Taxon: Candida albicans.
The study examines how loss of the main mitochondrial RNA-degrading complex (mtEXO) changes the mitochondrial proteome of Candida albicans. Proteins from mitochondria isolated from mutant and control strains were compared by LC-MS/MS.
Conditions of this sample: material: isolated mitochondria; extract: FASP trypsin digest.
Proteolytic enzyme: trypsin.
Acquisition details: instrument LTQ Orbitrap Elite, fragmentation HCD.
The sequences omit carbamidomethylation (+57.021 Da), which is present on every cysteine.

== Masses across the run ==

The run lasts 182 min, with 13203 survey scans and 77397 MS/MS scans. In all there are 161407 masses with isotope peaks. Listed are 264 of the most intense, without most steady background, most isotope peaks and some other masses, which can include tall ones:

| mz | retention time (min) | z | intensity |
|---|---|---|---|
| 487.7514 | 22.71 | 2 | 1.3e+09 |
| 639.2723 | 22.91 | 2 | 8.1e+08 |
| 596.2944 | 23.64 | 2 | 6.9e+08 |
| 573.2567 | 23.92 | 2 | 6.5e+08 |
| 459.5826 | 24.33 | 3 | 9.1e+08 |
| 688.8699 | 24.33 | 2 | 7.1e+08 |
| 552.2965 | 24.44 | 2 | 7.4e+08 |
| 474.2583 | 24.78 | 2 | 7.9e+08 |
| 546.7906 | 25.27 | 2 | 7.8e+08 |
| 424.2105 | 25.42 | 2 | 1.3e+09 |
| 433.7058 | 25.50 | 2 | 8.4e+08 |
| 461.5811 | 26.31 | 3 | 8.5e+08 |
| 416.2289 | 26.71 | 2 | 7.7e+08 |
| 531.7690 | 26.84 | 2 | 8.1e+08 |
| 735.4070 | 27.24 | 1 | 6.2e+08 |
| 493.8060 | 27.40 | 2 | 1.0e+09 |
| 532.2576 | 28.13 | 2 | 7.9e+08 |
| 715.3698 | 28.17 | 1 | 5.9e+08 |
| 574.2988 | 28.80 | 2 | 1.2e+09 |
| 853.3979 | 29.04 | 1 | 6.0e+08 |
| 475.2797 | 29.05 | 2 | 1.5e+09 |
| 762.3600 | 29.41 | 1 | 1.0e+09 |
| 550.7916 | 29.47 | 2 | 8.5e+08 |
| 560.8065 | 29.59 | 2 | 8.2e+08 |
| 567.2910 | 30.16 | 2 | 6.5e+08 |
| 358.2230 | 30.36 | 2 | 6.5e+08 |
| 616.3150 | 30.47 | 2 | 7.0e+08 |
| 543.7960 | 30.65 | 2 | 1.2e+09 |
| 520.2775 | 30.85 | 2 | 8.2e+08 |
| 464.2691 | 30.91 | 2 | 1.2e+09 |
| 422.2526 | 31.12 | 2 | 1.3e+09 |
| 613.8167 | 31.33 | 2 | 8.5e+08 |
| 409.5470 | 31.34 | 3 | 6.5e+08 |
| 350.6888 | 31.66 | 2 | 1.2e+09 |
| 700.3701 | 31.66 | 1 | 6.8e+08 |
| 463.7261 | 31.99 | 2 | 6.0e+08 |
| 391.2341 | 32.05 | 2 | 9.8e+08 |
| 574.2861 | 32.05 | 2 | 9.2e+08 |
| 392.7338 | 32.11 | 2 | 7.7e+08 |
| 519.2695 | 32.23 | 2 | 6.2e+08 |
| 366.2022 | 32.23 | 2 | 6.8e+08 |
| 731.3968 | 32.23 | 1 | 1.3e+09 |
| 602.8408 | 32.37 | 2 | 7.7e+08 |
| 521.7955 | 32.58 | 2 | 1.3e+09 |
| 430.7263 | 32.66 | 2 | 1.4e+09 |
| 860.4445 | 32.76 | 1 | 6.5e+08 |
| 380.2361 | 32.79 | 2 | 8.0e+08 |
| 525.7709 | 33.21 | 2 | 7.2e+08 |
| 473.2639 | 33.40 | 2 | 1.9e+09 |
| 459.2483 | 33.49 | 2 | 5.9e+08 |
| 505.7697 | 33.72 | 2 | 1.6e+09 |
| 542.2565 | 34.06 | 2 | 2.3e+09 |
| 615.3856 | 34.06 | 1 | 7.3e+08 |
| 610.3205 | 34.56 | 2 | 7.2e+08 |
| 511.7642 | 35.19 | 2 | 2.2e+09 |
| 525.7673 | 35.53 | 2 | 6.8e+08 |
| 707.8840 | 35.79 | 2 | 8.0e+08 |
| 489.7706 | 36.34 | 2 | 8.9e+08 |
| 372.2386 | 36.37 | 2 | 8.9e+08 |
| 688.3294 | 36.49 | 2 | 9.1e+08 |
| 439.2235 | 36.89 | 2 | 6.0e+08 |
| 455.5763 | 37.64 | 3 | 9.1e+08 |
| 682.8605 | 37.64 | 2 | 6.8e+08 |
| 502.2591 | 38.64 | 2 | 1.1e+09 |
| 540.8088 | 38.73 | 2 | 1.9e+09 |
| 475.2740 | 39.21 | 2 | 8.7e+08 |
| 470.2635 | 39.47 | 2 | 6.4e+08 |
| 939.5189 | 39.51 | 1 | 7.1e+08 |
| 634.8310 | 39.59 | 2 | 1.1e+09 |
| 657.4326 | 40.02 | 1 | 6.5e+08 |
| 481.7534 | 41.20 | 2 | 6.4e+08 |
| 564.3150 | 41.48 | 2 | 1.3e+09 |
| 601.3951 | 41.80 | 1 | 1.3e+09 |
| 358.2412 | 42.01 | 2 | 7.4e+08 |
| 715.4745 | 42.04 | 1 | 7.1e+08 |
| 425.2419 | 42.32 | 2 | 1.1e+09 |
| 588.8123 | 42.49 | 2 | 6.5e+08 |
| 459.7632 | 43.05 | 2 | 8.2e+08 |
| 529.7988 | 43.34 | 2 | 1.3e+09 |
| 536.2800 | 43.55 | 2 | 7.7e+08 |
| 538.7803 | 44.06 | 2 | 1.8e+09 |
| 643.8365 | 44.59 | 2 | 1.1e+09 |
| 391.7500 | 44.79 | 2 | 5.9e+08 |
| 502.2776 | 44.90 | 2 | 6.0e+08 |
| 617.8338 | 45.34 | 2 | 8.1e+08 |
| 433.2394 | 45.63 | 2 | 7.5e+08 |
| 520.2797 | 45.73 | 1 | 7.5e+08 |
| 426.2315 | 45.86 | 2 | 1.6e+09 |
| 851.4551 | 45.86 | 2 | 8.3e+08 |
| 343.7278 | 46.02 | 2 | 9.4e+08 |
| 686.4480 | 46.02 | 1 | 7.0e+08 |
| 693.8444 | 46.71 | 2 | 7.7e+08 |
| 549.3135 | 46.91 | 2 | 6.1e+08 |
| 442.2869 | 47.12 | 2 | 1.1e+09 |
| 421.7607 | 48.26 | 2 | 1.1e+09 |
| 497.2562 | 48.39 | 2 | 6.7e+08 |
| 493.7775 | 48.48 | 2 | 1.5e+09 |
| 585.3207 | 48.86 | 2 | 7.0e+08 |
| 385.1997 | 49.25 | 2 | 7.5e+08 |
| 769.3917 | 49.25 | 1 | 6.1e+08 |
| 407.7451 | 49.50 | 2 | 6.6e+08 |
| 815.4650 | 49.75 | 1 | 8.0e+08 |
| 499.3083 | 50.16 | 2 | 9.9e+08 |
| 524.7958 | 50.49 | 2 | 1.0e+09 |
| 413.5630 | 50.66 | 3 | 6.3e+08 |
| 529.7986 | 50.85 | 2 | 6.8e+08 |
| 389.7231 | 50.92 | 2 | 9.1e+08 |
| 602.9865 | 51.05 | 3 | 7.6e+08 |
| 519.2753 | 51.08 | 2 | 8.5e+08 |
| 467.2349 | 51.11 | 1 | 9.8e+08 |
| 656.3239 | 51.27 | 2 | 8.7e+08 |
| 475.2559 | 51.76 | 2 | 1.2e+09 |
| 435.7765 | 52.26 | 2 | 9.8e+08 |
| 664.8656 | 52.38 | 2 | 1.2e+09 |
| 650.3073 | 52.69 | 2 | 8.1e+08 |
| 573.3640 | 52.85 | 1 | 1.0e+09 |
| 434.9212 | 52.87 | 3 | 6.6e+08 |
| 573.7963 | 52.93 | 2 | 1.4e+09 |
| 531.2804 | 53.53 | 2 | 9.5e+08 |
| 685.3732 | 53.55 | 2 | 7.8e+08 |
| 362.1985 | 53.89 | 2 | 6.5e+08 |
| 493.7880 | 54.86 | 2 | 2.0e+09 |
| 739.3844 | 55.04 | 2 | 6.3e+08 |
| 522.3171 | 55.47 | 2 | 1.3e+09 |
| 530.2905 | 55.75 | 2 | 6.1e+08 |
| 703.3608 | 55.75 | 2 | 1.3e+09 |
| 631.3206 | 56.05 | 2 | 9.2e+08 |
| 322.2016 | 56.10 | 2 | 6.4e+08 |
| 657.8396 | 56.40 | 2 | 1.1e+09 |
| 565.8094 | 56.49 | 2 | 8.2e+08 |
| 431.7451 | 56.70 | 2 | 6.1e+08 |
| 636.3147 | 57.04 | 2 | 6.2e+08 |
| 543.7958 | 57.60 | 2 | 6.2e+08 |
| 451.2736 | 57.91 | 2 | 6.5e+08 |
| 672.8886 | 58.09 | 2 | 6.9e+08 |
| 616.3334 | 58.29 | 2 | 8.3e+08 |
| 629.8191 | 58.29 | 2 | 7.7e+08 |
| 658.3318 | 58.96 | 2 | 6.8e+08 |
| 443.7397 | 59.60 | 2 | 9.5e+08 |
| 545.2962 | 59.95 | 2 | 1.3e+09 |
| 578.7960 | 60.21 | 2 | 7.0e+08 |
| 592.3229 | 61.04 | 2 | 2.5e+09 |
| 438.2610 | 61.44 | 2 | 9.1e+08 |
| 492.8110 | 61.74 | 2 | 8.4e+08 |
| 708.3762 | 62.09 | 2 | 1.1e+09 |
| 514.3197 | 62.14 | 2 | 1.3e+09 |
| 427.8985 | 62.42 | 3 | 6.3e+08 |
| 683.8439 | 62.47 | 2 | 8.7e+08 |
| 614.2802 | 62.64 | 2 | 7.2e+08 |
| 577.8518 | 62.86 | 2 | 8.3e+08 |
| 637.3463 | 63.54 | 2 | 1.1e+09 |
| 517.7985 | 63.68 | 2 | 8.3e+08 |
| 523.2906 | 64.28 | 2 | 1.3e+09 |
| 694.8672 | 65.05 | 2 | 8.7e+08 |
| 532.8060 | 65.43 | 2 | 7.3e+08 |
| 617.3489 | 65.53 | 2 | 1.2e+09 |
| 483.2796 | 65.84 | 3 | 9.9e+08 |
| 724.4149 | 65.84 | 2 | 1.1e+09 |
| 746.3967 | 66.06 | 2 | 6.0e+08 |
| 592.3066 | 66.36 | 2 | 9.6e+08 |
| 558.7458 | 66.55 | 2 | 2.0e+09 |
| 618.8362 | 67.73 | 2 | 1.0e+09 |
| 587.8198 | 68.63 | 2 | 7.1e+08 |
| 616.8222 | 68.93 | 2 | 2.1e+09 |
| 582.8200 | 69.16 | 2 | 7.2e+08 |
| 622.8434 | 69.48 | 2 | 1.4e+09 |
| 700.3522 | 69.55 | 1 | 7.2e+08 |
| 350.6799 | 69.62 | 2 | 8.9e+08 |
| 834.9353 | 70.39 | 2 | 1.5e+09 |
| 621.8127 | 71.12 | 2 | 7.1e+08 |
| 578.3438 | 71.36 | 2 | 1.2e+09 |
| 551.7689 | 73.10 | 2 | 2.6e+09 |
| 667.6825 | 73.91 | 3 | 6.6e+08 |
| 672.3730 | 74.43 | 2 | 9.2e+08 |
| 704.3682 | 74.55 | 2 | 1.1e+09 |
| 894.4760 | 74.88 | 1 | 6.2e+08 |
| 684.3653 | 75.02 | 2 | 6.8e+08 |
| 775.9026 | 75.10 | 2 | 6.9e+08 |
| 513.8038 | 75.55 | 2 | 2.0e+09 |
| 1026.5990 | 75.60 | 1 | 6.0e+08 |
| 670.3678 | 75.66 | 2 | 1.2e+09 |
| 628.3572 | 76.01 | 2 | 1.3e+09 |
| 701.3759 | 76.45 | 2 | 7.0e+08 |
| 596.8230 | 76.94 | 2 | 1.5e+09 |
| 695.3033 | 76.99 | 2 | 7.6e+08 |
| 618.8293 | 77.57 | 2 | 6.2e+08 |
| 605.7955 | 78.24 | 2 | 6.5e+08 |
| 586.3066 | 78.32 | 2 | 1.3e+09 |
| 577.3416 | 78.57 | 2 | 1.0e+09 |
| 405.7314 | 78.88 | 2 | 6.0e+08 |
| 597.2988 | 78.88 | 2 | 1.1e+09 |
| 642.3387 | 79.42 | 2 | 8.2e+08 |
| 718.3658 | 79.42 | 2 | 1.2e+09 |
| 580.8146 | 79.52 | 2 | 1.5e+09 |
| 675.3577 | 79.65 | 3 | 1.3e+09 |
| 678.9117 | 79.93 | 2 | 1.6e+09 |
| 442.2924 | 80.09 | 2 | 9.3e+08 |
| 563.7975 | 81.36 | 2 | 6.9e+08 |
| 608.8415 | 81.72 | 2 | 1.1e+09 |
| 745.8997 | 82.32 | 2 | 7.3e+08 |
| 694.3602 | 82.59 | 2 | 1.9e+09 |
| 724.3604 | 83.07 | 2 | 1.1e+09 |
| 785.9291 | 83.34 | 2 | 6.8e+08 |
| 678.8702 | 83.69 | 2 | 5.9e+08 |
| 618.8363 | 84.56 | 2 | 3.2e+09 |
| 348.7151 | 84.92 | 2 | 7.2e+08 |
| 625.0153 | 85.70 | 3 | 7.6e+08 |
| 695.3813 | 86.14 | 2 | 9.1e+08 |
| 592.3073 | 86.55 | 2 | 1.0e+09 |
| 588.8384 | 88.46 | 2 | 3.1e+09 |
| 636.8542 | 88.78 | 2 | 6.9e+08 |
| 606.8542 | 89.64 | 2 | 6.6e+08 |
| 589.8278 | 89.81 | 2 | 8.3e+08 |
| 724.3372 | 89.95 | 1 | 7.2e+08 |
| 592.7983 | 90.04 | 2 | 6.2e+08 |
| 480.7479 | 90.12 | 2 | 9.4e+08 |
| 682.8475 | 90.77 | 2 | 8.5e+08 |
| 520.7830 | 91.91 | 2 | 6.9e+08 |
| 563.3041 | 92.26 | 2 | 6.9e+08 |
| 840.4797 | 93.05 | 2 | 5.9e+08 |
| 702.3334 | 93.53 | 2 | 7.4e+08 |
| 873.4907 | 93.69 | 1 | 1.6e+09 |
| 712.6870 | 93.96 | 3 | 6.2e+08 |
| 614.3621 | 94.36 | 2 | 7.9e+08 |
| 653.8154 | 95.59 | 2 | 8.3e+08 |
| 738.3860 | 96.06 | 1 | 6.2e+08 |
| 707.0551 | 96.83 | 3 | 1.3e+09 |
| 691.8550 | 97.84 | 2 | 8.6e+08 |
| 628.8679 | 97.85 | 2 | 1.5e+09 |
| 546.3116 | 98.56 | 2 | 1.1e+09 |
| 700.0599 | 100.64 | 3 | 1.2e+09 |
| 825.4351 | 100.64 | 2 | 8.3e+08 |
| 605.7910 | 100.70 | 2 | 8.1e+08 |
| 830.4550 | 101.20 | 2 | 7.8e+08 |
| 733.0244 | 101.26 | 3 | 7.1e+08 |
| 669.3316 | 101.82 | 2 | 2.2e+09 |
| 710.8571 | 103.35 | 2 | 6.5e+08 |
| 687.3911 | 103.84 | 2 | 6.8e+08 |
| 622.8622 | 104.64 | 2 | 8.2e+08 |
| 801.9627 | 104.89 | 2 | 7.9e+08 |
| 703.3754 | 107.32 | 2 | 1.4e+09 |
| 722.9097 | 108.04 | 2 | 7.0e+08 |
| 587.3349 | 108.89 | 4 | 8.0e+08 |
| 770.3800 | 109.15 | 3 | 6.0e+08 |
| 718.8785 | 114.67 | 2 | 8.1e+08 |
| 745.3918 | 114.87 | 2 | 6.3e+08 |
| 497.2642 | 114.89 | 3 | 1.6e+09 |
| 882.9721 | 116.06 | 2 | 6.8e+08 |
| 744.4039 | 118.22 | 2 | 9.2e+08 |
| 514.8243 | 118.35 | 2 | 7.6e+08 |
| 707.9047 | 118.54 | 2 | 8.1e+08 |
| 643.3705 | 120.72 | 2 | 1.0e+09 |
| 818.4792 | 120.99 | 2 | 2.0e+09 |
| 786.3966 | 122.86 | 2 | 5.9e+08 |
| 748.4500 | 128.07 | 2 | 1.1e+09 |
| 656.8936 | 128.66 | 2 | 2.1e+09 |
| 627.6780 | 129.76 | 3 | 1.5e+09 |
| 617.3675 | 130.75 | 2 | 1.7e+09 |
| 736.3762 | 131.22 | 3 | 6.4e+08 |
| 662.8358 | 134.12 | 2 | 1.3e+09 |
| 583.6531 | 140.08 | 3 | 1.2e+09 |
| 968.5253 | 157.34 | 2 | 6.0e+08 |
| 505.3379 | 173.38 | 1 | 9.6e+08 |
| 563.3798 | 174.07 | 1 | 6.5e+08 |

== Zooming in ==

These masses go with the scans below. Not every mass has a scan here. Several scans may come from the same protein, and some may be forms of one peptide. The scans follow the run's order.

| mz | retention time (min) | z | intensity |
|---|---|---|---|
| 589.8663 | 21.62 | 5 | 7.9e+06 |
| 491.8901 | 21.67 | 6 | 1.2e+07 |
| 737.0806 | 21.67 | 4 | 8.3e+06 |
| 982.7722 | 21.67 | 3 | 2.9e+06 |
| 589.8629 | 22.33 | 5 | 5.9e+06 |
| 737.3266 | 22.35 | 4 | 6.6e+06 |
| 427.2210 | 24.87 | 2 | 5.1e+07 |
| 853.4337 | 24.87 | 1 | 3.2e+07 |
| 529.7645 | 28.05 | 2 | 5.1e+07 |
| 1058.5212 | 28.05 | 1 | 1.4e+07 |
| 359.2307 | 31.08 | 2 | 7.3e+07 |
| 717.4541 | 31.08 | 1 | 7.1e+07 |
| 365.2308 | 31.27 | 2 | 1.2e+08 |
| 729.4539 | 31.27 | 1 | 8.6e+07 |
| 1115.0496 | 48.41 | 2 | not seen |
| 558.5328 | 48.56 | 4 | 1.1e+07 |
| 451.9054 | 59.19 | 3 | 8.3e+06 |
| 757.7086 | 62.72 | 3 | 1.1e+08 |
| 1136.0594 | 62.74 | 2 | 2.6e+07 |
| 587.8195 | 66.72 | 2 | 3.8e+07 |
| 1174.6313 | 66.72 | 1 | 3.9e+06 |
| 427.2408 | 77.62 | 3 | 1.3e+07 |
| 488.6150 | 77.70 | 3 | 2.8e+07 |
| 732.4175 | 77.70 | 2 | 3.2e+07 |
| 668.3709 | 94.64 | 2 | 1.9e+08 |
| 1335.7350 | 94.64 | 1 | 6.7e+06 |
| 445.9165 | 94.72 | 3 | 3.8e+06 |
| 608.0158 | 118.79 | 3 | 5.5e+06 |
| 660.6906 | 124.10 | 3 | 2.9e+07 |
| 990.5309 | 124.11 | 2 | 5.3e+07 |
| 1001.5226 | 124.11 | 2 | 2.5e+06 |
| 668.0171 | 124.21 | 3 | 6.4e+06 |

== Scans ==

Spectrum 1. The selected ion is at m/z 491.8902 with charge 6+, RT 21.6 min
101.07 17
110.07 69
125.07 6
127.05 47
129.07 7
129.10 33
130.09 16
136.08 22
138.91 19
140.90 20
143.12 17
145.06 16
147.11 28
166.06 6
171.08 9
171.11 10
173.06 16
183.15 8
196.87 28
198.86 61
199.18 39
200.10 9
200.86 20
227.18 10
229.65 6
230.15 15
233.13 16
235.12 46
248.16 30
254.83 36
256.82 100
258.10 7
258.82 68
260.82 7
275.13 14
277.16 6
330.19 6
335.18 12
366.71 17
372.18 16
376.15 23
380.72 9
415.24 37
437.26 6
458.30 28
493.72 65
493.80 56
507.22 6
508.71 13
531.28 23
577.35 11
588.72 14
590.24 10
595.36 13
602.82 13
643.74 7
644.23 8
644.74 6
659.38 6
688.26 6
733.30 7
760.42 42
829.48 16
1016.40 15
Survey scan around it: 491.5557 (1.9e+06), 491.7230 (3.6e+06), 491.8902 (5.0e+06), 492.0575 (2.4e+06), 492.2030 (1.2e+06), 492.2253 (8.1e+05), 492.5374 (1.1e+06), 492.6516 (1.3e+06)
Suggested sequence: GDNSSNHHHHNNNSTSPYDPHHPITK picked at isotope +2 [good, 85%]
Assigned peaks: {"imm(H)": 110.07, "y1-H2O": 129.10, "y1-NH3": 130.09, "imm(Y)": 136.08, "a2": 145.06, "y1": 147.11, "b2": 173.06, "y4++": 229.65, "y2-H2O": 230.15, "y2": 248.16, "y7+++": 277.16, "y6++": 366.71, "internal-PHH": 372.18, "internal-PYD": 376.15, "y7++": 415.24, "y4": 458.30, "y5-H2O": 577.35, "y5": 595.36, "y10++": 602.82, "b13++": 733.30, "y7": 829.48}

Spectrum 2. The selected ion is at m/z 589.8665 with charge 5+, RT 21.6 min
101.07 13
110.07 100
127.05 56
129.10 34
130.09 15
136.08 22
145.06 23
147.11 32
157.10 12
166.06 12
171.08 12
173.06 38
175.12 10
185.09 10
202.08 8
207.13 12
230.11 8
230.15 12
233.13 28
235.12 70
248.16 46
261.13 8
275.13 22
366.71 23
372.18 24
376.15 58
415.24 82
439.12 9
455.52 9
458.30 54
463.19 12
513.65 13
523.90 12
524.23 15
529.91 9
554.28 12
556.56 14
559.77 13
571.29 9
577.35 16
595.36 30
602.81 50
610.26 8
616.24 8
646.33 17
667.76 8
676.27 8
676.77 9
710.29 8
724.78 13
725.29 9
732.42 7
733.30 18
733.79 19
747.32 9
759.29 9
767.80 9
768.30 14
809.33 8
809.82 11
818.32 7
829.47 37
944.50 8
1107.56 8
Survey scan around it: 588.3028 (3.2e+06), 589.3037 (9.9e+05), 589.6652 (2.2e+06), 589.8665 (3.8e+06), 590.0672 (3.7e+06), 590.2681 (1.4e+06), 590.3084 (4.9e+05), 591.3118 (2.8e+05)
Suggested sequence: GDNSSNHHHHNNNSTSPYDPHHPITK picked at isotope +1 [good, 95%]
Assigned peaks: {"imm(H)": 110.07, "y1-H2O": 129.10, "y1-NH3": 130.09, "imm(Y)": 136.08, "a2": 145.06, "y1": 147.11, "internal-SP-CO": 157.10, "b2": 173.06, "internal-SP": 185.09, "internal-NS": 202.08, "internal-PH-CO": 207.13, "y2-H2O": 230.15, "internal-PY-CO": 233.13, "internal-PH": 235.12, "y2": 248.16, "internal-PY": 261.13, "internal-HH": 275.13, "y6++": 366.71, "internal-PHH": 372.18, "internal-PYD": 376.15, "y7++": 415.24, "y4": 458.30, "internal-SPYD": 463.19, "y9++": 554.28, "y5-H2O": 577.35, "y5": 595.36, "y10++": 602.81, "y11++": 646.33, "b12-NH3++": 667.76, "b12++": 676.27, "b12++ 13C": 676.77, "b13-NH3++": 724.78, "y6": 732.42, "b13++": 733.30, "b14-H2O++": 767.80, "b14-NH3++": 768.30, "b15-H2O++": 818.32, "y7": 829.47, "y8": 944.50, "y9": 1107.56}

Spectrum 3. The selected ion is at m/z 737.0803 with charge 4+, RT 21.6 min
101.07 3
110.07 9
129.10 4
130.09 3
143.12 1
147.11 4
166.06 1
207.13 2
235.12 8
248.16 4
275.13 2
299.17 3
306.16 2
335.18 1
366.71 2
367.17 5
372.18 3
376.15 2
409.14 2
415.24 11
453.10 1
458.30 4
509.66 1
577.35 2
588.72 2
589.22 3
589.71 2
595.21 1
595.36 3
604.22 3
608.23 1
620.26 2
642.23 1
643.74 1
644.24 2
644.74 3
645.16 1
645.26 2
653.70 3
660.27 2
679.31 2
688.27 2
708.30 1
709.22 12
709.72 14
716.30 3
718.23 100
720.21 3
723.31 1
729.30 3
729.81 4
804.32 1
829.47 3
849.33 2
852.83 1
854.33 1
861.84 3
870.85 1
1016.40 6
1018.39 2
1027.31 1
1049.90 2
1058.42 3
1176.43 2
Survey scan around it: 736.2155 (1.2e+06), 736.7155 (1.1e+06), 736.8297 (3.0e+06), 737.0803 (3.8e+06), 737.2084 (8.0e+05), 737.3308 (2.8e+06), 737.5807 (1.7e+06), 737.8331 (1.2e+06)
Suggested sequence: GDNSSNHHHHNNNSTSPYDPHHPITK picked at isotope +1 [good, 85%]
Assigned peaks: {"imm(H)": 110.07, "y1-H2O": 129.10, "y1-NH3": 130.09, "y1": 147.11, "y2": 248.16, "y6++": 366.71, "y7++": 415.24, "y4": 458.30, "y5-H2O": 577.35, "y5": 595.36, "y7": 829.47, "b8": 849.33, "b16-H2O++": 861.84, "b16++": 870.85, "b19-NH3++": 1049.90, "b19++": 1058.42}

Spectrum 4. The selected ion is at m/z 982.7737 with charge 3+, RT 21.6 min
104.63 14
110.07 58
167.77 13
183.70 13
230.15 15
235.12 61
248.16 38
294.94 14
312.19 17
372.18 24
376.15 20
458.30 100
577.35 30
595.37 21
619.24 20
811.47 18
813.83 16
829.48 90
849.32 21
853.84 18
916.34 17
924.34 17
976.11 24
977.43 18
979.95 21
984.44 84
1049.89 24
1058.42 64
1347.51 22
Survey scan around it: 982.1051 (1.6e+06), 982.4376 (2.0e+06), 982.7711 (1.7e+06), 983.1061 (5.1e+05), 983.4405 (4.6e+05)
Suggested sequence: GDNSSNHHHHNNNSTSPYDPHHPITK picked at isotope +2 [good, 90%]
Assigned peaks: {"imm(H)": 110.07, "y2-H2O": 230.15, "internal-PH": 235.12, "y2": 248.16, "internal-PIT": 312.19, "internal-PHH": 372.18, "internal-PYD": 376.15, "y4": 458.30, "y5-H2O": 577.35, "y5": 595.37, "b11++": 619.24, "y7-H2O": 811.47, "y7": 829.48, "b8": 849.32, "parent-H2O+++": 976.11, "y17++": 979.95, "b19-NH3++": 1049.89, "b19++": 1058.42}

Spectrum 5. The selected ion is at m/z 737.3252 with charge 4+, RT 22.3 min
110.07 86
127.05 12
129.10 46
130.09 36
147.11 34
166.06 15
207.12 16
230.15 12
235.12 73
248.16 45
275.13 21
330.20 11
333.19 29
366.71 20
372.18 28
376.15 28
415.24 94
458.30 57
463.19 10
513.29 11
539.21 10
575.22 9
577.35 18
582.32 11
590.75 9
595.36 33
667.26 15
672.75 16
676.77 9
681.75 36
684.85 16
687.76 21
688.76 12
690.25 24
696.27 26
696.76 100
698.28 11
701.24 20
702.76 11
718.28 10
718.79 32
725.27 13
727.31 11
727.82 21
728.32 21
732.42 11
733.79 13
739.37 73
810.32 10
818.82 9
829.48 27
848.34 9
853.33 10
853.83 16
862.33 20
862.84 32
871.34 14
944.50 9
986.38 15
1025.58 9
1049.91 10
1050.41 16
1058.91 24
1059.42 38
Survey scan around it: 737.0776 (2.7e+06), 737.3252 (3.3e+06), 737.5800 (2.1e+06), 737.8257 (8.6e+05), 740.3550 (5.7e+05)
Suggested sequence: GDNSSNHHHHN[+0.9840]NNSTSPYDPHHPITK picked at isotope +1 [speculative, 25%] or GDNSSN[+0.9840]HHHHNNNSTSPYDPHHPITK picked at isotope +1 [speculative, 20%] or GDNSSNHHHHNN[+0.9840]NSTSPYDPHHPITK picked at isotope +1 [speculative, 20%] or GDN[+0.9840]SSNHHHHNNNSTSPYDPHHPITK picked at isotope +1 [speculative, 20%]
Assigned peaks (best match): {"imm(H)": 110.07, "y1-H2O": 129.10, "y1-NH3": 130.09, "y1": 147.11, "internal-PH-CO": 207.12, "y2-H2O": 230.15, "internal-PH": 235.12, "y2": 248.16, "internal-HH": 275.13, "y6++": 366.71, "internal-PHH": 372.18, "internal-PYD": 376.15, "y7++": 415.24, "y4": 458.30, "internal-SPYD": 463.19, "y5-H2O": 577.35, "internal-PHHPI": 582.32, "y5": 595.36, "b12++": 676.77, "b13-NH3++": 725.27, "y6": 732.42, "b13++": 733.79, "b15-H2O++": 818.82, "y7": 829.48, "b23+++": 862.33, "b16-NH3++": 862.84, "b16++": 871.34, "y8": 944.50, "b9": 986.38, "b19-H2O++": 1049.91, "b19-NH3++": 1050.41, "b19++": 1058.91, "b19++ 13C": 1059.42}

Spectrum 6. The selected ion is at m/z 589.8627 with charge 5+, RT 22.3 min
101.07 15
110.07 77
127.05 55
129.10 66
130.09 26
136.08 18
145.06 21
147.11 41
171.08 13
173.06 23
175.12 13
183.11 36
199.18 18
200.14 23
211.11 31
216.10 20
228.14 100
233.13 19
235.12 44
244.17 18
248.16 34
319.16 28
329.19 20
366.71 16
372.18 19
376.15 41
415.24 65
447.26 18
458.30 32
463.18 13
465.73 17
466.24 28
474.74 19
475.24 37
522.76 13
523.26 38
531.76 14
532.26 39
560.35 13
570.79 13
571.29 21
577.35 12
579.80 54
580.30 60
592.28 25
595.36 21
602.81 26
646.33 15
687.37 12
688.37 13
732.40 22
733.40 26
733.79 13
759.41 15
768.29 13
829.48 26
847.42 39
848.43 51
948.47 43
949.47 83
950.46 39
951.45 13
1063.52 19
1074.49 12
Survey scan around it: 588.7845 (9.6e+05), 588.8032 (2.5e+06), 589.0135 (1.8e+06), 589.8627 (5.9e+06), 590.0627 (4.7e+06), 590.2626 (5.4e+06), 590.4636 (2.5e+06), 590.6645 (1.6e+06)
Suggested sequence: GDNSSNHHHHN[+0.9840]NNSTSPYDPHHPITK [speculative, 20%] or GDNSSN[+0.9840]HHHHNNNSTSPYDPHHPITK [speculative, 20%] or GDNSSNHHHHNNN[+0.9840]STSPYDPHHPITK [speculative, 15%] or GDN[+0.9840]SSNHHHHNNNSTSPYDPHHPITK [speculative, 15%]
Assigned peaks (best match): {"imm(H)": 110.07, "y1-H2O": 129.10, "y1-NH3": 130.09, "imm(Y)": 136.08, "a2": 145.06, "y1": 147.11, "b2": 173.06, "y2": 248.16, "y6++": 366.71, "internal-PHH": 372.18, "internal-PYD": 376.15, "y7++": 415.24, "y4": 458.30, "internal-SPYD": 463.18, "y5-H2O": 577.35, "y5": 595.36, "y10++": 602.81, "y11++": 646.33, "b13++": 733.79, "b14-H2O++": 768.29, "y7": 829.48}

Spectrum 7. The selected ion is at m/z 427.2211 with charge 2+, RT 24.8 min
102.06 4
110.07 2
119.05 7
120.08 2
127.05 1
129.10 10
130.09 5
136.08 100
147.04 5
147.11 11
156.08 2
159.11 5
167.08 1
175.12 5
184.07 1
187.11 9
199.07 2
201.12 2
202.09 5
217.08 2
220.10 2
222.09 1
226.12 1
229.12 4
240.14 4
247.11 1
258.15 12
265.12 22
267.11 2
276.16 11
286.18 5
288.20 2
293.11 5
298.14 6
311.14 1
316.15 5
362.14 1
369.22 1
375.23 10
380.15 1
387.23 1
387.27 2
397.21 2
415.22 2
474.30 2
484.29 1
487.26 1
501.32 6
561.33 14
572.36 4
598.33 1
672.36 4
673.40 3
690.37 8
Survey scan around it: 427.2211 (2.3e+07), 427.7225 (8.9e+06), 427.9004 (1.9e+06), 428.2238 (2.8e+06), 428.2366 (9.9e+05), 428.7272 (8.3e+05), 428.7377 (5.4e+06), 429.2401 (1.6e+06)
Suggested sequence: YESVVEK [firm, 99%]
Assigned peaks: {"imm(E)": 102.06, "y1-H2O": 129.10, "y1-NH3": 130.09, "imm(Y)": 136.08, "y1": 147.11, "internal-SV-CO": 159.11, "internal-SV": 187.11, "internal-ES-H2O": 199.07, "internal-VE-CO": 201.12, "internal-ES": 217.08, "internal-VE": 229.12, "y2-H2O": 258.15, "a2": 265.12, "y2": 276.16, "internal-SVV": 286.18, "b2": 293.11, "internal-ESV-H2O": 298.14, "internal-ESV": 316.15, "b3-H2O": 362.14, "y3": 375.23, "b3": 380.15, "internal-ESVV": 415.22, "y4": 474.30, "y5": 561.33, "y6-H2O": 672.36, "y6": 690.37}

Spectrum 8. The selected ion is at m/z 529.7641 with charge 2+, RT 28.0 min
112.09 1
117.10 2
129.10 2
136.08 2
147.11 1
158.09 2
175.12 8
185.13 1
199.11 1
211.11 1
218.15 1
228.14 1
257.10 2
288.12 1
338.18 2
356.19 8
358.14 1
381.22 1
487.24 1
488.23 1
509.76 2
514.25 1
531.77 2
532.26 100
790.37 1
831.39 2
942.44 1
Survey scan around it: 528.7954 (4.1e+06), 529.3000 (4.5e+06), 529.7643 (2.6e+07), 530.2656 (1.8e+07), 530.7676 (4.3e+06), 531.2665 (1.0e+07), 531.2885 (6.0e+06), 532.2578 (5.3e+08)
Suggested sequence: VQSAEYYAK [good, 90%]
Assigned peaks: {"y1-H2O": 129.10, "imm(Y)": 136.08, "y1": 147.11, "b2-NH3": 211.11, "y2": 218.15, "b2": 228.14, "y3": 381.22, "y7": 831.39}

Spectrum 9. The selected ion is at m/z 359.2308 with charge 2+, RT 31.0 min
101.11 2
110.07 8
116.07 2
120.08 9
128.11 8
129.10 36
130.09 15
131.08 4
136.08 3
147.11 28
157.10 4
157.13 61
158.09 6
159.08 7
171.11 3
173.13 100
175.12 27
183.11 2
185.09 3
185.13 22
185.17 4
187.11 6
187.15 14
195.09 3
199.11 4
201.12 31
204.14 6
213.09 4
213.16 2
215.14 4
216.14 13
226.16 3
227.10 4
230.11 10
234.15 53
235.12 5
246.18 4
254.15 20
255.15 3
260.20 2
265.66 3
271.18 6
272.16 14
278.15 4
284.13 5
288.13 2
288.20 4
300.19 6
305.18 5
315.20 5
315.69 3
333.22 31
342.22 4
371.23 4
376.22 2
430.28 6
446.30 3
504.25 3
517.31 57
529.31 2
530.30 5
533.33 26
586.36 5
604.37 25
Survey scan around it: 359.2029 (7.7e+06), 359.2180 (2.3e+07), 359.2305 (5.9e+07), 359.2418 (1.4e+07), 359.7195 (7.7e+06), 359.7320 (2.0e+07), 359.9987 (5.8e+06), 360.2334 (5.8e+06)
Suggested sequence: LASIVSK [firm, 99%]
Assigned peaks: {"imm(K)": 101.11, "y1-H2O": 129.10, "y1-NH3": 130.09, "internal-AS-CO": 131.08, "y1": 147.11, "a2": 157.13, "internal-AS": 159.08, "internal-SI-CO": 173.13, "internal-SI-H2O": 183.11, "b2": 185.13, "internal-IV-CO": 185.17, "internal-VS": 187.11, "internal-SI": 201.12, "internal-IV": 213.16, "y4-NH3++": 215.14, "y2-H2O": 216.14, "y2": 234.15, "b3-H2O": 254.15, "b3": 272.16, "internal-SIV": 300.19, "y3-H2O": 315.20, "y3": 333.22, "internal-ASIV": 371.23, "y4": 446.30, "y5": 533.33, "y6-H2O": 586.36, "y6": 604.37}

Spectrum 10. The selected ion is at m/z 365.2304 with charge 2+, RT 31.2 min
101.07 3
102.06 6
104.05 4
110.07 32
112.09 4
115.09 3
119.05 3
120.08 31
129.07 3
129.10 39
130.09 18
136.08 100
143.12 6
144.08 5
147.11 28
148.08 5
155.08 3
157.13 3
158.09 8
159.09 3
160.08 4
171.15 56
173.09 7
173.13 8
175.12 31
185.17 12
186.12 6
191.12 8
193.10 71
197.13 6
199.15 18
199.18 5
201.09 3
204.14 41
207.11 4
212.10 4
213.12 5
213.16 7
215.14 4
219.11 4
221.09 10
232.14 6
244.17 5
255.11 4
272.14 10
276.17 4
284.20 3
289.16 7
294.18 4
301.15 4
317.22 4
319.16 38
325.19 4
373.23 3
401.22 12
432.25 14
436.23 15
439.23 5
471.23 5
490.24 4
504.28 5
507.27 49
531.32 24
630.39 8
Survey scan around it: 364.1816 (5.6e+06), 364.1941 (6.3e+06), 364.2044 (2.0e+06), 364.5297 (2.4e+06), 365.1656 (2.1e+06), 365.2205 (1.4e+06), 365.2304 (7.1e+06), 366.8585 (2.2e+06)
Suggested sequence: VVVIDGK [firm, 99%]
Assigned peaks: {"y1-H2O": 129.10, "y1-NH3": 130.09, "y1": 147.11, "a2": 171.15, "y2-H2O": 186.12, "b2": 199.15, "y2": 204.14, "y3-H2O": 301.15, "y3": 319.16, "y4": 432.25, "y5": 531.32, "y6": 630.39}

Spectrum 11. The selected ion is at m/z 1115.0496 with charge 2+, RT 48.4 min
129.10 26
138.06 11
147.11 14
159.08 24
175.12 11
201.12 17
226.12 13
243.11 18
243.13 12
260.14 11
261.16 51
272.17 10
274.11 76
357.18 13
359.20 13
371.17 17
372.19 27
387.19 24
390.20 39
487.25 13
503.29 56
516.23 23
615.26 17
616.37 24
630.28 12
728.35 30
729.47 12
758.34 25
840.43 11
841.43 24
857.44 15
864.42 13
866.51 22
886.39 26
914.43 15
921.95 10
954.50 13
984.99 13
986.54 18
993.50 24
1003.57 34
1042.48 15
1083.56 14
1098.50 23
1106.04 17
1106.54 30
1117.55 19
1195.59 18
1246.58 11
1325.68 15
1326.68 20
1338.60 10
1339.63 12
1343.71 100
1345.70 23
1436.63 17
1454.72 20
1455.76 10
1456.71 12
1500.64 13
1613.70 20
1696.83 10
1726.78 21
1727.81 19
Suggested sequence: SADLENQQPQDHHLIIENK [firm, 99%]
Assigned peaks: {"y1-H2O": 129.10, "y1": 147.11, "b2": 159.08, "internal-QP": 226.12, "internal-NQ": 243.11, "internal-LE": 243.13, "y2": 261.16, "b3": 274.11, "internal-LEN": 357.18, "a4": 359.20, "internal-NQQ": 371.17, "y3-H2O": 372.19, "b4": 387.19, "y3": 390.20, "y4": 503.29, "b5": 516.23, "internal-PQDHH": 615.26, "y5": 616.37, "b6": 630.28, "internal-PQDHHL": 728.35, "b7": 758.34, "y14++": 857.44, "y7": 866.51, "b8": 886.39, "y15++": 921.95, "b17++": 984.99, "y8-NH3": 986.54, "y8": 1003.57, "parent-H2O++": 1106.04, "parent-NH3++": 1106.54, "y11-NH3": 1326.68, "y11": 1343.71, "b13": 1500.64, "y14-NH3": 1696.83}

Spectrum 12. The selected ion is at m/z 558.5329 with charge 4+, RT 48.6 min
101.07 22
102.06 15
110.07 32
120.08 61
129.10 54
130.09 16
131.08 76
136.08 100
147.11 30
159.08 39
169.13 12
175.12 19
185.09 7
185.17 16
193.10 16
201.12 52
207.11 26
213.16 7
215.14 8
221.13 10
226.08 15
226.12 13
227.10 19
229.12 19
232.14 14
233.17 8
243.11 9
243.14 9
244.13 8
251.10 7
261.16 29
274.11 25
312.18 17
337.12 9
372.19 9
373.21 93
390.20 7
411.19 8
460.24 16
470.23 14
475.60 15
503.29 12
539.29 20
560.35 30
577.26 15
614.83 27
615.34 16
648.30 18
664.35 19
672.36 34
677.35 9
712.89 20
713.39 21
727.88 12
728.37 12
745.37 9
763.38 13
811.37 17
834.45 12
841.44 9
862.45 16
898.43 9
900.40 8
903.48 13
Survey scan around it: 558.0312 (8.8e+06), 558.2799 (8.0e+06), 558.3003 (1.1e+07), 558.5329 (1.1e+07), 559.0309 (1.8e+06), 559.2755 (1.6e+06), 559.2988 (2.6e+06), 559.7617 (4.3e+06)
Suggested sequence: SADLENQQPQDHHLIIENK picked at isotope +2 [good, 90%]
Assigned peaks: {"imm(Q)": 101.07, "imm(E)": 102.06, "imm(H)": 110.07, "y1-H2O": 129.10, "y1-NH3": 130.09, "y2++": 131.08, "y1": 147.11, "b2": 159.08, "y2-NH3": 244.13, "y2": 261.16, "b3": 274.11, "y3-H2O": 372.19, "y3": 390.20, "y4": 503.29, "y10-H2O++": 614.83, "y11++": 672.36, "y12-NH3++": 727.88}

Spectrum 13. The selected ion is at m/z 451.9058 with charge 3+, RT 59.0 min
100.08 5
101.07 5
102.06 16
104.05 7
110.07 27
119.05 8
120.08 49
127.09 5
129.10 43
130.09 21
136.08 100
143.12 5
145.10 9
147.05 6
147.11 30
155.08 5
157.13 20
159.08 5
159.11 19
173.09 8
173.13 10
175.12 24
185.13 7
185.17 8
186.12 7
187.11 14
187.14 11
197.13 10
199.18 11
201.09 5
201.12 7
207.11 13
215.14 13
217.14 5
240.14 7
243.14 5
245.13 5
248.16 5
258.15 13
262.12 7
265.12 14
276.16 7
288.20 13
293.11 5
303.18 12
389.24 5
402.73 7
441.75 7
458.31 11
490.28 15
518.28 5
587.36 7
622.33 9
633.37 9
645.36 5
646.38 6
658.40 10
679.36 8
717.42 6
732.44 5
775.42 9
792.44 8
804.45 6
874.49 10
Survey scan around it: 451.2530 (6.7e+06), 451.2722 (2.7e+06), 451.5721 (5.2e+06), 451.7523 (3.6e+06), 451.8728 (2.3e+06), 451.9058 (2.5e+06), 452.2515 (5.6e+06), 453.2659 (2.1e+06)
Suggested sequence: YESVVEKLEEK picked at isotope +1 [firm, 99%]
Assigned peaks: {"imm(E)": 102.06, "y1-H2O": 129.10, "y1-NH3": 130.09, "imm(Y)": 136.08, "y1": 147.11, "y2-H2O": 258.15, "a2": 265.12, "y2": 276.16, "b2": 293.11, "y4": 518.28, "y5": 646.38, "y6": 775.42, "y7": 874.49}

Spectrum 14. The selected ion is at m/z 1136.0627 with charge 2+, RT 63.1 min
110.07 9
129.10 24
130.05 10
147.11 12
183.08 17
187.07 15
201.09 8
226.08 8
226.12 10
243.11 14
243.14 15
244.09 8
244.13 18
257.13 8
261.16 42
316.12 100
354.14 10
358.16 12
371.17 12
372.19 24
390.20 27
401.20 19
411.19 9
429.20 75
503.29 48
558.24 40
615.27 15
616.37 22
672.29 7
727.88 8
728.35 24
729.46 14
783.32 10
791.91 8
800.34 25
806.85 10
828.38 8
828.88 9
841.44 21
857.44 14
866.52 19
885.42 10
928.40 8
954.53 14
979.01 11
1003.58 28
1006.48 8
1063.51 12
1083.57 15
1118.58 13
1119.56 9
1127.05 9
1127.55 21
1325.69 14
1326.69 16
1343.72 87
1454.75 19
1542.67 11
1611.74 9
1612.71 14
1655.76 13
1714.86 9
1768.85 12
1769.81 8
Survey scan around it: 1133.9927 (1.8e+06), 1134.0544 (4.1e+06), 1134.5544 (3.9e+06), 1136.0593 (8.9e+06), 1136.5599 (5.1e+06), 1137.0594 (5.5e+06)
Compared with scan 11, the neutral mass is about 42.03 Da heavier. Recurring here: scan 11's y2, y3, y4, y5, y7, y8, y11 and y14++. Moved by the same mass: that scan's b5 to 558.24, b8 to 928.40, b13 to 1542.67.
Suggested sequence: [+42.0106]-SADLENQQPQDHHLIIENK [firm, 99%]
Assigned peaks: {"imm(H)": 110.07, "y1-H2O": 129.10, "b1": 130.05, "y1": 147.11, "b2-H2O": 183.08, "internal-AD": 187.07, "b2": 201.09, "internal-EN-H2O": 226.08, "internal-QP": 226.12, "internal-NQ": 243.11, "internal-LE": 243.14, "internal-EN": 244.09, "y2-NH3": 244.13, "internal-QQ": 257.13, "y2": 261.16, "b3": 316.12, "internal-DLE": 358.16, "internal-NQQ": 371.17, "y3-H2O": 372.19, "y3": 390.20, "a4": 401.20, "b4-H2O": 411.19, "b4": 429.20, "y4": 503.29, "b5": 558.24, "internal-PQDHH": 615.27, "y5": 616.37, "b6": 672.29, "y12-NH3++": 727.88, "internal-PQDHHL": 728.35, "b7-NH3": 783.32, "y13-NH3++": 791.91, "b7": 800.34, "b14++": 828.38, "b14++ 13C": 828.88, "y14++": 857.44, "y7": 866.52, "b8": 928.40, "y8": 1003.58, "parent-H2O++": 1127.05, "parent-NH3++": 1127.55, "y11-NH3": 1326.69, "y11": 1343.72, "y12-NH3": 1454.75, "b13": 1542.67, "b14": 1655.76, "b15": 1768.85}

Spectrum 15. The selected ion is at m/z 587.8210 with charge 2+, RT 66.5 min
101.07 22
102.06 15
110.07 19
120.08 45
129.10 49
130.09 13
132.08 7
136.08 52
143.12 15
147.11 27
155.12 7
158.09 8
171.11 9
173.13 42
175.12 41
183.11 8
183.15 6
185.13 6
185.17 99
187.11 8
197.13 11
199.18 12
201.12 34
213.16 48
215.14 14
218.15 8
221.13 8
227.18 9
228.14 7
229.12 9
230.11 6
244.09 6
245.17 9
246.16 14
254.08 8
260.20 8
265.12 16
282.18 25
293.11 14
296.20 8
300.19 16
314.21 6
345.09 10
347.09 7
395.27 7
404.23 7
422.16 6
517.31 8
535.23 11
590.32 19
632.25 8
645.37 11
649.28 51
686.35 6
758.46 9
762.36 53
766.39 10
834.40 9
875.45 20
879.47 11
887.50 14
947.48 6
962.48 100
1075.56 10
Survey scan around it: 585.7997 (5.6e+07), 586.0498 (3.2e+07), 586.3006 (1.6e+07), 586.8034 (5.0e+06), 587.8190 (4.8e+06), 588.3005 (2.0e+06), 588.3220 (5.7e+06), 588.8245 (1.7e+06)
Suggested sequence: VLSLINCEAR [firm, 99%]
Assigned peaks: {"imm(E)": 102.06, "y1-NH3": 158.09, "internal-LS-CO": 173.13, "y1": 175.12, "internal-LS-H2O": 183.11, "a2": 185.17, "internal-LI-CO": 199.18, "internal-LS": 201.12, "b2": 213.16, "internal-LI": 227.18, "internal-IN": 228.14, "y2": 246.16, "b3-H2O": 282.18, "internal-LSL-H2O": 296.20, "b3": 300.19, "internal-LSL": 314.21, "b4-H2O": 395.27, "y4": 535.23, "y5-NH3": 632.25, "y5": 649.28, "y6": 762.36, "y7": 875.45, "y8": 962.48, "y9": 1075.56}

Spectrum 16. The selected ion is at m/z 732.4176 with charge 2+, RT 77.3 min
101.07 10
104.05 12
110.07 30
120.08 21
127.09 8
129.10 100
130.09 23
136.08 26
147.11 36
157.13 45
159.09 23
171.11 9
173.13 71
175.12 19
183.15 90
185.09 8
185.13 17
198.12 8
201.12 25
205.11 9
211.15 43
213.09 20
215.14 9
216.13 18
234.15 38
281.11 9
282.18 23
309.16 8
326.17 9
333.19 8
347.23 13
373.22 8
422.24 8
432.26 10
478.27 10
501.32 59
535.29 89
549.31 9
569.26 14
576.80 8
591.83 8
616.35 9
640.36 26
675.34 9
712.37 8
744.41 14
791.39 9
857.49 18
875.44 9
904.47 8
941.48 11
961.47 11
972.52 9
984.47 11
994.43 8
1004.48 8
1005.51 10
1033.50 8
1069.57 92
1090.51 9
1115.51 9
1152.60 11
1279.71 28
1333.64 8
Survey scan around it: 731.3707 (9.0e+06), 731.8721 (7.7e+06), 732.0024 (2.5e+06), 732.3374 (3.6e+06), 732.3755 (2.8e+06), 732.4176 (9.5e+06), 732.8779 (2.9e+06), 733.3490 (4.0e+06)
Suggested sequence: AIPLPDLQDPTRK [firm, 99%]
Assigned peaks: {"imm(Q)": 101.07, "y1-H2O": 129.10, "y1-NH3": 130.09, "y1": 147.11, "a2": 157.13, "b2": 185.13, "b3": 282.18, "internal-LPD": 326.17, "y4": 501.32, "y9++": 535.29, "y10++": 591.83, "y5": 616.35, "y11++": 640.36, "y6": 744.41, "y7": 857.49, "y8": 972.52, "y9": 1069.57, "y11": 1279.71}

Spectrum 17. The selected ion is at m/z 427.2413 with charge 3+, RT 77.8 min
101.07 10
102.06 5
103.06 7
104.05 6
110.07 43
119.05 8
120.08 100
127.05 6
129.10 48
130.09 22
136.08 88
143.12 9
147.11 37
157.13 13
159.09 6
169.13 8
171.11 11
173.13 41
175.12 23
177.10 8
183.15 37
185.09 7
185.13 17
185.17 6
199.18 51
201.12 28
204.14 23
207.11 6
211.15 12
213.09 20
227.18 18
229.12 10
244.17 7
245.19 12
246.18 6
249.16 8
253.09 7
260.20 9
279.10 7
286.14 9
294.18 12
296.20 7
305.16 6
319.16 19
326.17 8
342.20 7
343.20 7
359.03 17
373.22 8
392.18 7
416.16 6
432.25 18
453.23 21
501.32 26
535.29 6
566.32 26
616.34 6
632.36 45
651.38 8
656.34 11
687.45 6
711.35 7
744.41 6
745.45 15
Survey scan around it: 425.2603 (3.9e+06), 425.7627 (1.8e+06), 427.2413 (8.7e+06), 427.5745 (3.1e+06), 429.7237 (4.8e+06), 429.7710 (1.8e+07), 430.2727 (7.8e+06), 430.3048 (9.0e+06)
Compared with scan 16, this peptide measures about 184.12 Da lighter. The peaks in common include scan 16's y1, y4, y5, y6 and y9++.
Suggested sequence: PLPDLQDPTRK [fair, 80%]
Assigned peaks: {"imm(Q)": 101.07, "y1-H2O": 129.10, "y1-NH3": 130.09, "y1": 147.11, "a2": 183.15, "b2": 211.15, "y4": 501.32, "y9++": 535.29, "y5": 616.34, "y6": 744.41}

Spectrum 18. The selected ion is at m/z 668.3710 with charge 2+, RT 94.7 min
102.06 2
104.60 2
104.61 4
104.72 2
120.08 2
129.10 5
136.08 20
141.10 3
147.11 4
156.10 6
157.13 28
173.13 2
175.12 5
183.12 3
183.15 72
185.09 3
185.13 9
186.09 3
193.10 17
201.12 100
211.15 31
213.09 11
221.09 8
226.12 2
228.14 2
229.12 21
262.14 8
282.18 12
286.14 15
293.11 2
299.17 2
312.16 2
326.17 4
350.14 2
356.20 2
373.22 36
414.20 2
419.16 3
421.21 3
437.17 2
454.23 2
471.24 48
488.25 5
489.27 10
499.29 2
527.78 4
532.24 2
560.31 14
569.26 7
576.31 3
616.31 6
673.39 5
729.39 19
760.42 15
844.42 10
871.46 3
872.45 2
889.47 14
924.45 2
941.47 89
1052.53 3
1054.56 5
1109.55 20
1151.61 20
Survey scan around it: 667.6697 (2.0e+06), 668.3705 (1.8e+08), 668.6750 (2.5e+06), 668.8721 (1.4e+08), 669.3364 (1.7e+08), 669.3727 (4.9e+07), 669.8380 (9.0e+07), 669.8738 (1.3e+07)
Against scan 16, this peptide measures about 128.09 Da lighter. Shared peaks include that scan's b2 and b3. Moved by the same mass: scan 16's y4 to 373.22 (y3 here), y5 to 488.25 (y4 here), y6 to 616.31 (y5 here), y7 to 729.39 (y6 here), y8 to 844.42 (y7 here).
Suggested sequence: AIPLPDLQDPTR [firm, 99%]
Assigned peaks: {"a2": 157.13, "y1": 175.12, "b2": 185.13, "b3": 282.18, "internal-LPD": 326.17, "y3-NH3": 356.20, "y3": 373.22, "y7-NH3++": 414.20, "internal-PDLQ": 454.23, "y8++": 471.24, "y4": 488.25, "y9++": 527.78, "internal-PDLQD": 569.26, "y10++": 576.31, "y5": 616.31, "y6": 729.39, "y7": 844.42, "y8-NH3": 924.45, "y8": 941.47, "y9": 1054.56, "y10": 1151.61}
Likely interfering peptide: DIGYESIANLDK (2+), giving y1 147.11, b2 229.12, y2 262.14, b3 286.14, y4 489.27, y5 560.31, y6 673.39, y7 760.42, y8 889.47, y9 1052.53, y10 1109.55

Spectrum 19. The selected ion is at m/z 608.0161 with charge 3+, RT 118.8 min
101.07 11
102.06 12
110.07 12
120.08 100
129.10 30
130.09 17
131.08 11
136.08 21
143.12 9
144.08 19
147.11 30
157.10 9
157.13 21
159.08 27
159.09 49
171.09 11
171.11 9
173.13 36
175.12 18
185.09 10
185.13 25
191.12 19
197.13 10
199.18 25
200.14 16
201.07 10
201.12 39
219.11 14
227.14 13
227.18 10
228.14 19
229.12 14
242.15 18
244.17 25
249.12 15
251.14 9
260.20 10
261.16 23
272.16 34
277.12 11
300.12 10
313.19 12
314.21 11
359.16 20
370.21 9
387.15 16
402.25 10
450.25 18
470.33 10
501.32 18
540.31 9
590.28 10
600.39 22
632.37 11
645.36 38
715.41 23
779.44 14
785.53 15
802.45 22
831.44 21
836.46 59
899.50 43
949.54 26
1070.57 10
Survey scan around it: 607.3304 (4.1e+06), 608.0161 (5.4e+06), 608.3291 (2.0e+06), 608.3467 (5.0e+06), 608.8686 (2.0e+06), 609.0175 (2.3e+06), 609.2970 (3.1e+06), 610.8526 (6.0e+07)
Suggested sequence: unidentified

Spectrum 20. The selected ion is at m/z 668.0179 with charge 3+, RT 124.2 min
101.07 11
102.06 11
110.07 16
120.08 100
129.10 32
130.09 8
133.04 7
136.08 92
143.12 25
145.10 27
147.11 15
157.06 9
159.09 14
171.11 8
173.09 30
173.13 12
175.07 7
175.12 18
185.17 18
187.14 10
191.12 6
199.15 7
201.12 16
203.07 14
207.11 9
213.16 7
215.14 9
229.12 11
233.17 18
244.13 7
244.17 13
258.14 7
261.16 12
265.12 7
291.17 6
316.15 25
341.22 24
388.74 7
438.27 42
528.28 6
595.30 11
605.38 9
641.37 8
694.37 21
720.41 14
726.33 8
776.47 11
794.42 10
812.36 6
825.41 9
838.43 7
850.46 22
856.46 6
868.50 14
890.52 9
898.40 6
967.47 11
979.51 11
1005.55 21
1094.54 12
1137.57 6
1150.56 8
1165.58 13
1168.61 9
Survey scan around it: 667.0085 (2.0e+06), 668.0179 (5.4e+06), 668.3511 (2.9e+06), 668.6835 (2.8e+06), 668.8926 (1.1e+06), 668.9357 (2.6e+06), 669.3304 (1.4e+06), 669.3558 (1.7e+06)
Suggested sequence: SDLVEAFGGTLNPGLAPPPK + a sodium ion in place of a proton (+21.982 Da) (site open) [good, 90%]
Assigned peaks: {"imm(F)": 120.08, "y1-H2O": 129.10, "y1-NH3": 130.09, "y1": 147.11, "y3++": 171.11, "a2": 175.07, "b2": 203.07, "y2": 244.17, "b3": 316.15, "y3": 341.22, "y8++": 388.74, "y4": 438.27, "y8": 776.47, "y16++": 794.42, "y9": 890.52, "b9": 898.40}

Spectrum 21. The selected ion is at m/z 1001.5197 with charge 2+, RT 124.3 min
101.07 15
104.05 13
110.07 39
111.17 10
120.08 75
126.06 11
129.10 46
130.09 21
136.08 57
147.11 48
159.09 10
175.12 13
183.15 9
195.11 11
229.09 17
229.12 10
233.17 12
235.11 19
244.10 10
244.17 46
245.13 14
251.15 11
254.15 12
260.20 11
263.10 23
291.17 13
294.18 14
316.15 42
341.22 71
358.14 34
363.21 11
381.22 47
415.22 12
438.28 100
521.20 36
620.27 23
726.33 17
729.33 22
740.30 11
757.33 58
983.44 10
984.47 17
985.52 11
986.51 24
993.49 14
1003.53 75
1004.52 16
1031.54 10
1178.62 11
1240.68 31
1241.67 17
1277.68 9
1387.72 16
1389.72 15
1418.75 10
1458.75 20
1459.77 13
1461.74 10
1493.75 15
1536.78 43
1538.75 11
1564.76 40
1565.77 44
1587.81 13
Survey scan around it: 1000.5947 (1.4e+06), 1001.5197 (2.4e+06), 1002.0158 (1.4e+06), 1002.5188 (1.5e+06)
The same neutral mass and time as scan 20, whose b3, y2, y3 and y4 recur. So it is probably the same peptide, although on its own this scan gives no match.
Suggested sequence: unassigned

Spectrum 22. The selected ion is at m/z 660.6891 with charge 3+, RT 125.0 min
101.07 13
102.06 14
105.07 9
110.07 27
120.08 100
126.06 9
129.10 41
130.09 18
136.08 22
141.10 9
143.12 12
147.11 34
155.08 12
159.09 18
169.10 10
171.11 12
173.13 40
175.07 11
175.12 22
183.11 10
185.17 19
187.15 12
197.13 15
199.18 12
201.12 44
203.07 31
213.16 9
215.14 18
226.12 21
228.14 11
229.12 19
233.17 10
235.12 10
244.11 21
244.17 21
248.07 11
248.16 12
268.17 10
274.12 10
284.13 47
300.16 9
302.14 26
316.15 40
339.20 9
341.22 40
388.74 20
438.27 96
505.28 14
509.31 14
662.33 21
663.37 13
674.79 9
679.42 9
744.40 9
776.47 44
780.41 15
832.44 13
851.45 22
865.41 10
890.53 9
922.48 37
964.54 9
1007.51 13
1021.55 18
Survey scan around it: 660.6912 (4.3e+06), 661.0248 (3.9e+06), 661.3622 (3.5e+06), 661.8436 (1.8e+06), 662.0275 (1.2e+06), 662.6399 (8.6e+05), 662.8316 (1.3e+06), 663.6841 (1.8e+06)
Against scan 20, the neutral mass is about 21.99 Da lighter. Recurring here: that scan's b3, y1, y2, y3, y3++, y4, y8 and y8++.
Suggested sequence: SDLVEAFGGTLNPGLAPPPK [firm, 99%]
Assigned peaks: {"imm(E)": 102.06, "imm(F)": 120.08, "y1-H2O": 129.10, "y1-NH3": 130.09, "y1": 147.11, "y3++": 171.11, "a2": 175.07, "b2": 203.07, "y2": 244.17, "internal-PGL": 268.17, "internal-VEA": 300.16, "b3": 316.15, "internal-PGLA": 339.20, "y3": 341.22, "y8++": 388.74, "y4": 438.27, "y5": 509.31, "y7": 679.42, "y8": 776.47}

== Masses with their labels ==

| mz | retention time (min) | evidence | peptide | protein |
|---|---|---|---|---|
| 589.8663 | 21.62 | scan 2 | GDNSSNHHHHNNNSTSPYDPHHPITK picked at isotope +1 | FRP3 |
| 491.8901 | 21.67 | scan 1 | GDNSSNHHHHNNNSTSPYDPHHPITK picked at isotope +2 | FRP3 |
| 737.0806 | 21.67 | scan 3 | GDNSSNHHHHNNNSTSPYDPHHPITK picked at isotope +1 | FRP3 |
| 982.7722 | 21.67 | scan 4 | GDNSSNHHHHNNNSTSPYDPHHPITK picked at isotope +2 | FRP3 |
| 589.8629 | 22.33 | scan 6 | GDNSSNHHHHN[+0.9840]NNSTSPYDPHHPITK (only a guess) | FRP3, if the peptide is right |
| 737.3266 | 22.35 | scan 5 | GDNSSNHHHHN[+0.9840]NNSTSPYDPHHPITK picked at isotope +1 (uncertain) | FRP3 |
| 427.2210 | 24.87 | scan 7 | YESVVEK | RPL16A |
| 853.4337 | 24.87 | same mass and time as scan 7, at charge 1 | YESVVEK | RPL16A |
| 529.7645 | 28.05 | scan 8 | VQSAEYYAK | RPL16A |
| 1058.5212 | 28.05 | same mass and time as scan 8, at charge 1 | VQSAEYYAK | RPL16A |
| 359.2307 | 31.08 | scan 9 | LASIVSK | RPL16A |
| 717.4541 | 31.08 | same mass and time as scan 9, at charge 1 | LASIVSK | RPL16A |
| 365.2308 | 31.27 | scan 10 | VVVIDGK | RPL16A |
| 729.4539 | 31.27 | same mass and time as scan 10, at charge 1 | VVVIDGK | RPL16A |
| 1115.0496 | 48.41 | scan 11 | SADLENQQPQDHHLIIENK | FRP3 |
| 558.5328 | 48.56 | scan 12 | SADLENQQPQDHHLIIENK picked at isotope +2 | FRP3 |
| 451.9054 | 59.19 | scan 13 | YESVVEKLEEK picked at isotope +1 | RPL16A |
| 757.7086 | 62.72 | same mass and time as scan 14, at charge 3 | [+42.0106]-SADLENQQPQDHHLIIENK | FRP3 |
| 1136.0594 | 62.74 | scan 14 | [+42.0106]-SADLENQQPQDHHLIIENK | FRP3 |
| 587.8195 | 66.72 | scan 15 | VLSLINCEAR | FRP3 |
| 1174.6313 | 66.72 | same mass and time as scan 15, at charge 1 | VLSLINCEAR | FRP3 |
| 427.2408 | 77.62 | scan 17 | PLPDLQDPTRK (uncertain) | FRP3, if the peptide is right |
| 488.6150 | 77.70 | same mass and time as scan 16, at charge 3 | AIPLPDLQDPTRK | FRP3 |
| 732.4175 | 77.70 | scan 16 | AIPLPDLQDPTRK | FRP3 |
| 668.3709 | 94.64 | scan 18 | AIPLPDLQDPTR | FRP3 |
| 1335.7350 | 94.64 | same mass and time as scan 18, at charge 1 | AIPLPDLQDPTR | FRP3 |
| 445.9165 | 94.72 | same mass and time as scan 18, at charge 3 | AIPLPDLQDPTR | FRP3 |
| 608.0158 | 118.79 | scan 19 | unlabelled | - |
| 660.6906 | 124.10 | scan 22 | SDLVEAFGGTLNPGLAPPPK | FRP3 |
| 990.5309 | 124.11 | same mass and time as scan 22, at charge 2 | SDLVEAFGGTLNPGLAPPPK | FRP3 |
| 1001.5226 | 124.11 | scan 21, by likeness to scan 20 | SDLVEAFGGTLNPGLAPPPK with a sodium ion in place of a proton (+21.982 Da); the site is not settled | FRP3 |
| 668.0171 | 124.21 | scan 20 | SDLVEAFGGTLNPGLAPPPK with a sodium ion in place of a proton (+21.982 Da); the site is not settled | FRP3 |

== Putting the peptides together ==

- Scans 1, 2, 3, 4, 5, 11, 12, 14, 15, 16, 18, 20 and 22: 6 peptides of Ammonium permease (FRP3, A0A1D8PHP8). These scans cover residues 2-46, 64-83, 103-112 and 271-283 of its 285 residues. Scans 6 and 17 may belong here too.
- Scans 7, 8, 9, 10 and 13: 5 peptides of Large ribosomal subunit protein uL13 (RPL16A, Q5AB87). These scans cover residues 7-13, 20-26, 150-160 and 163-171 of its 200 residues.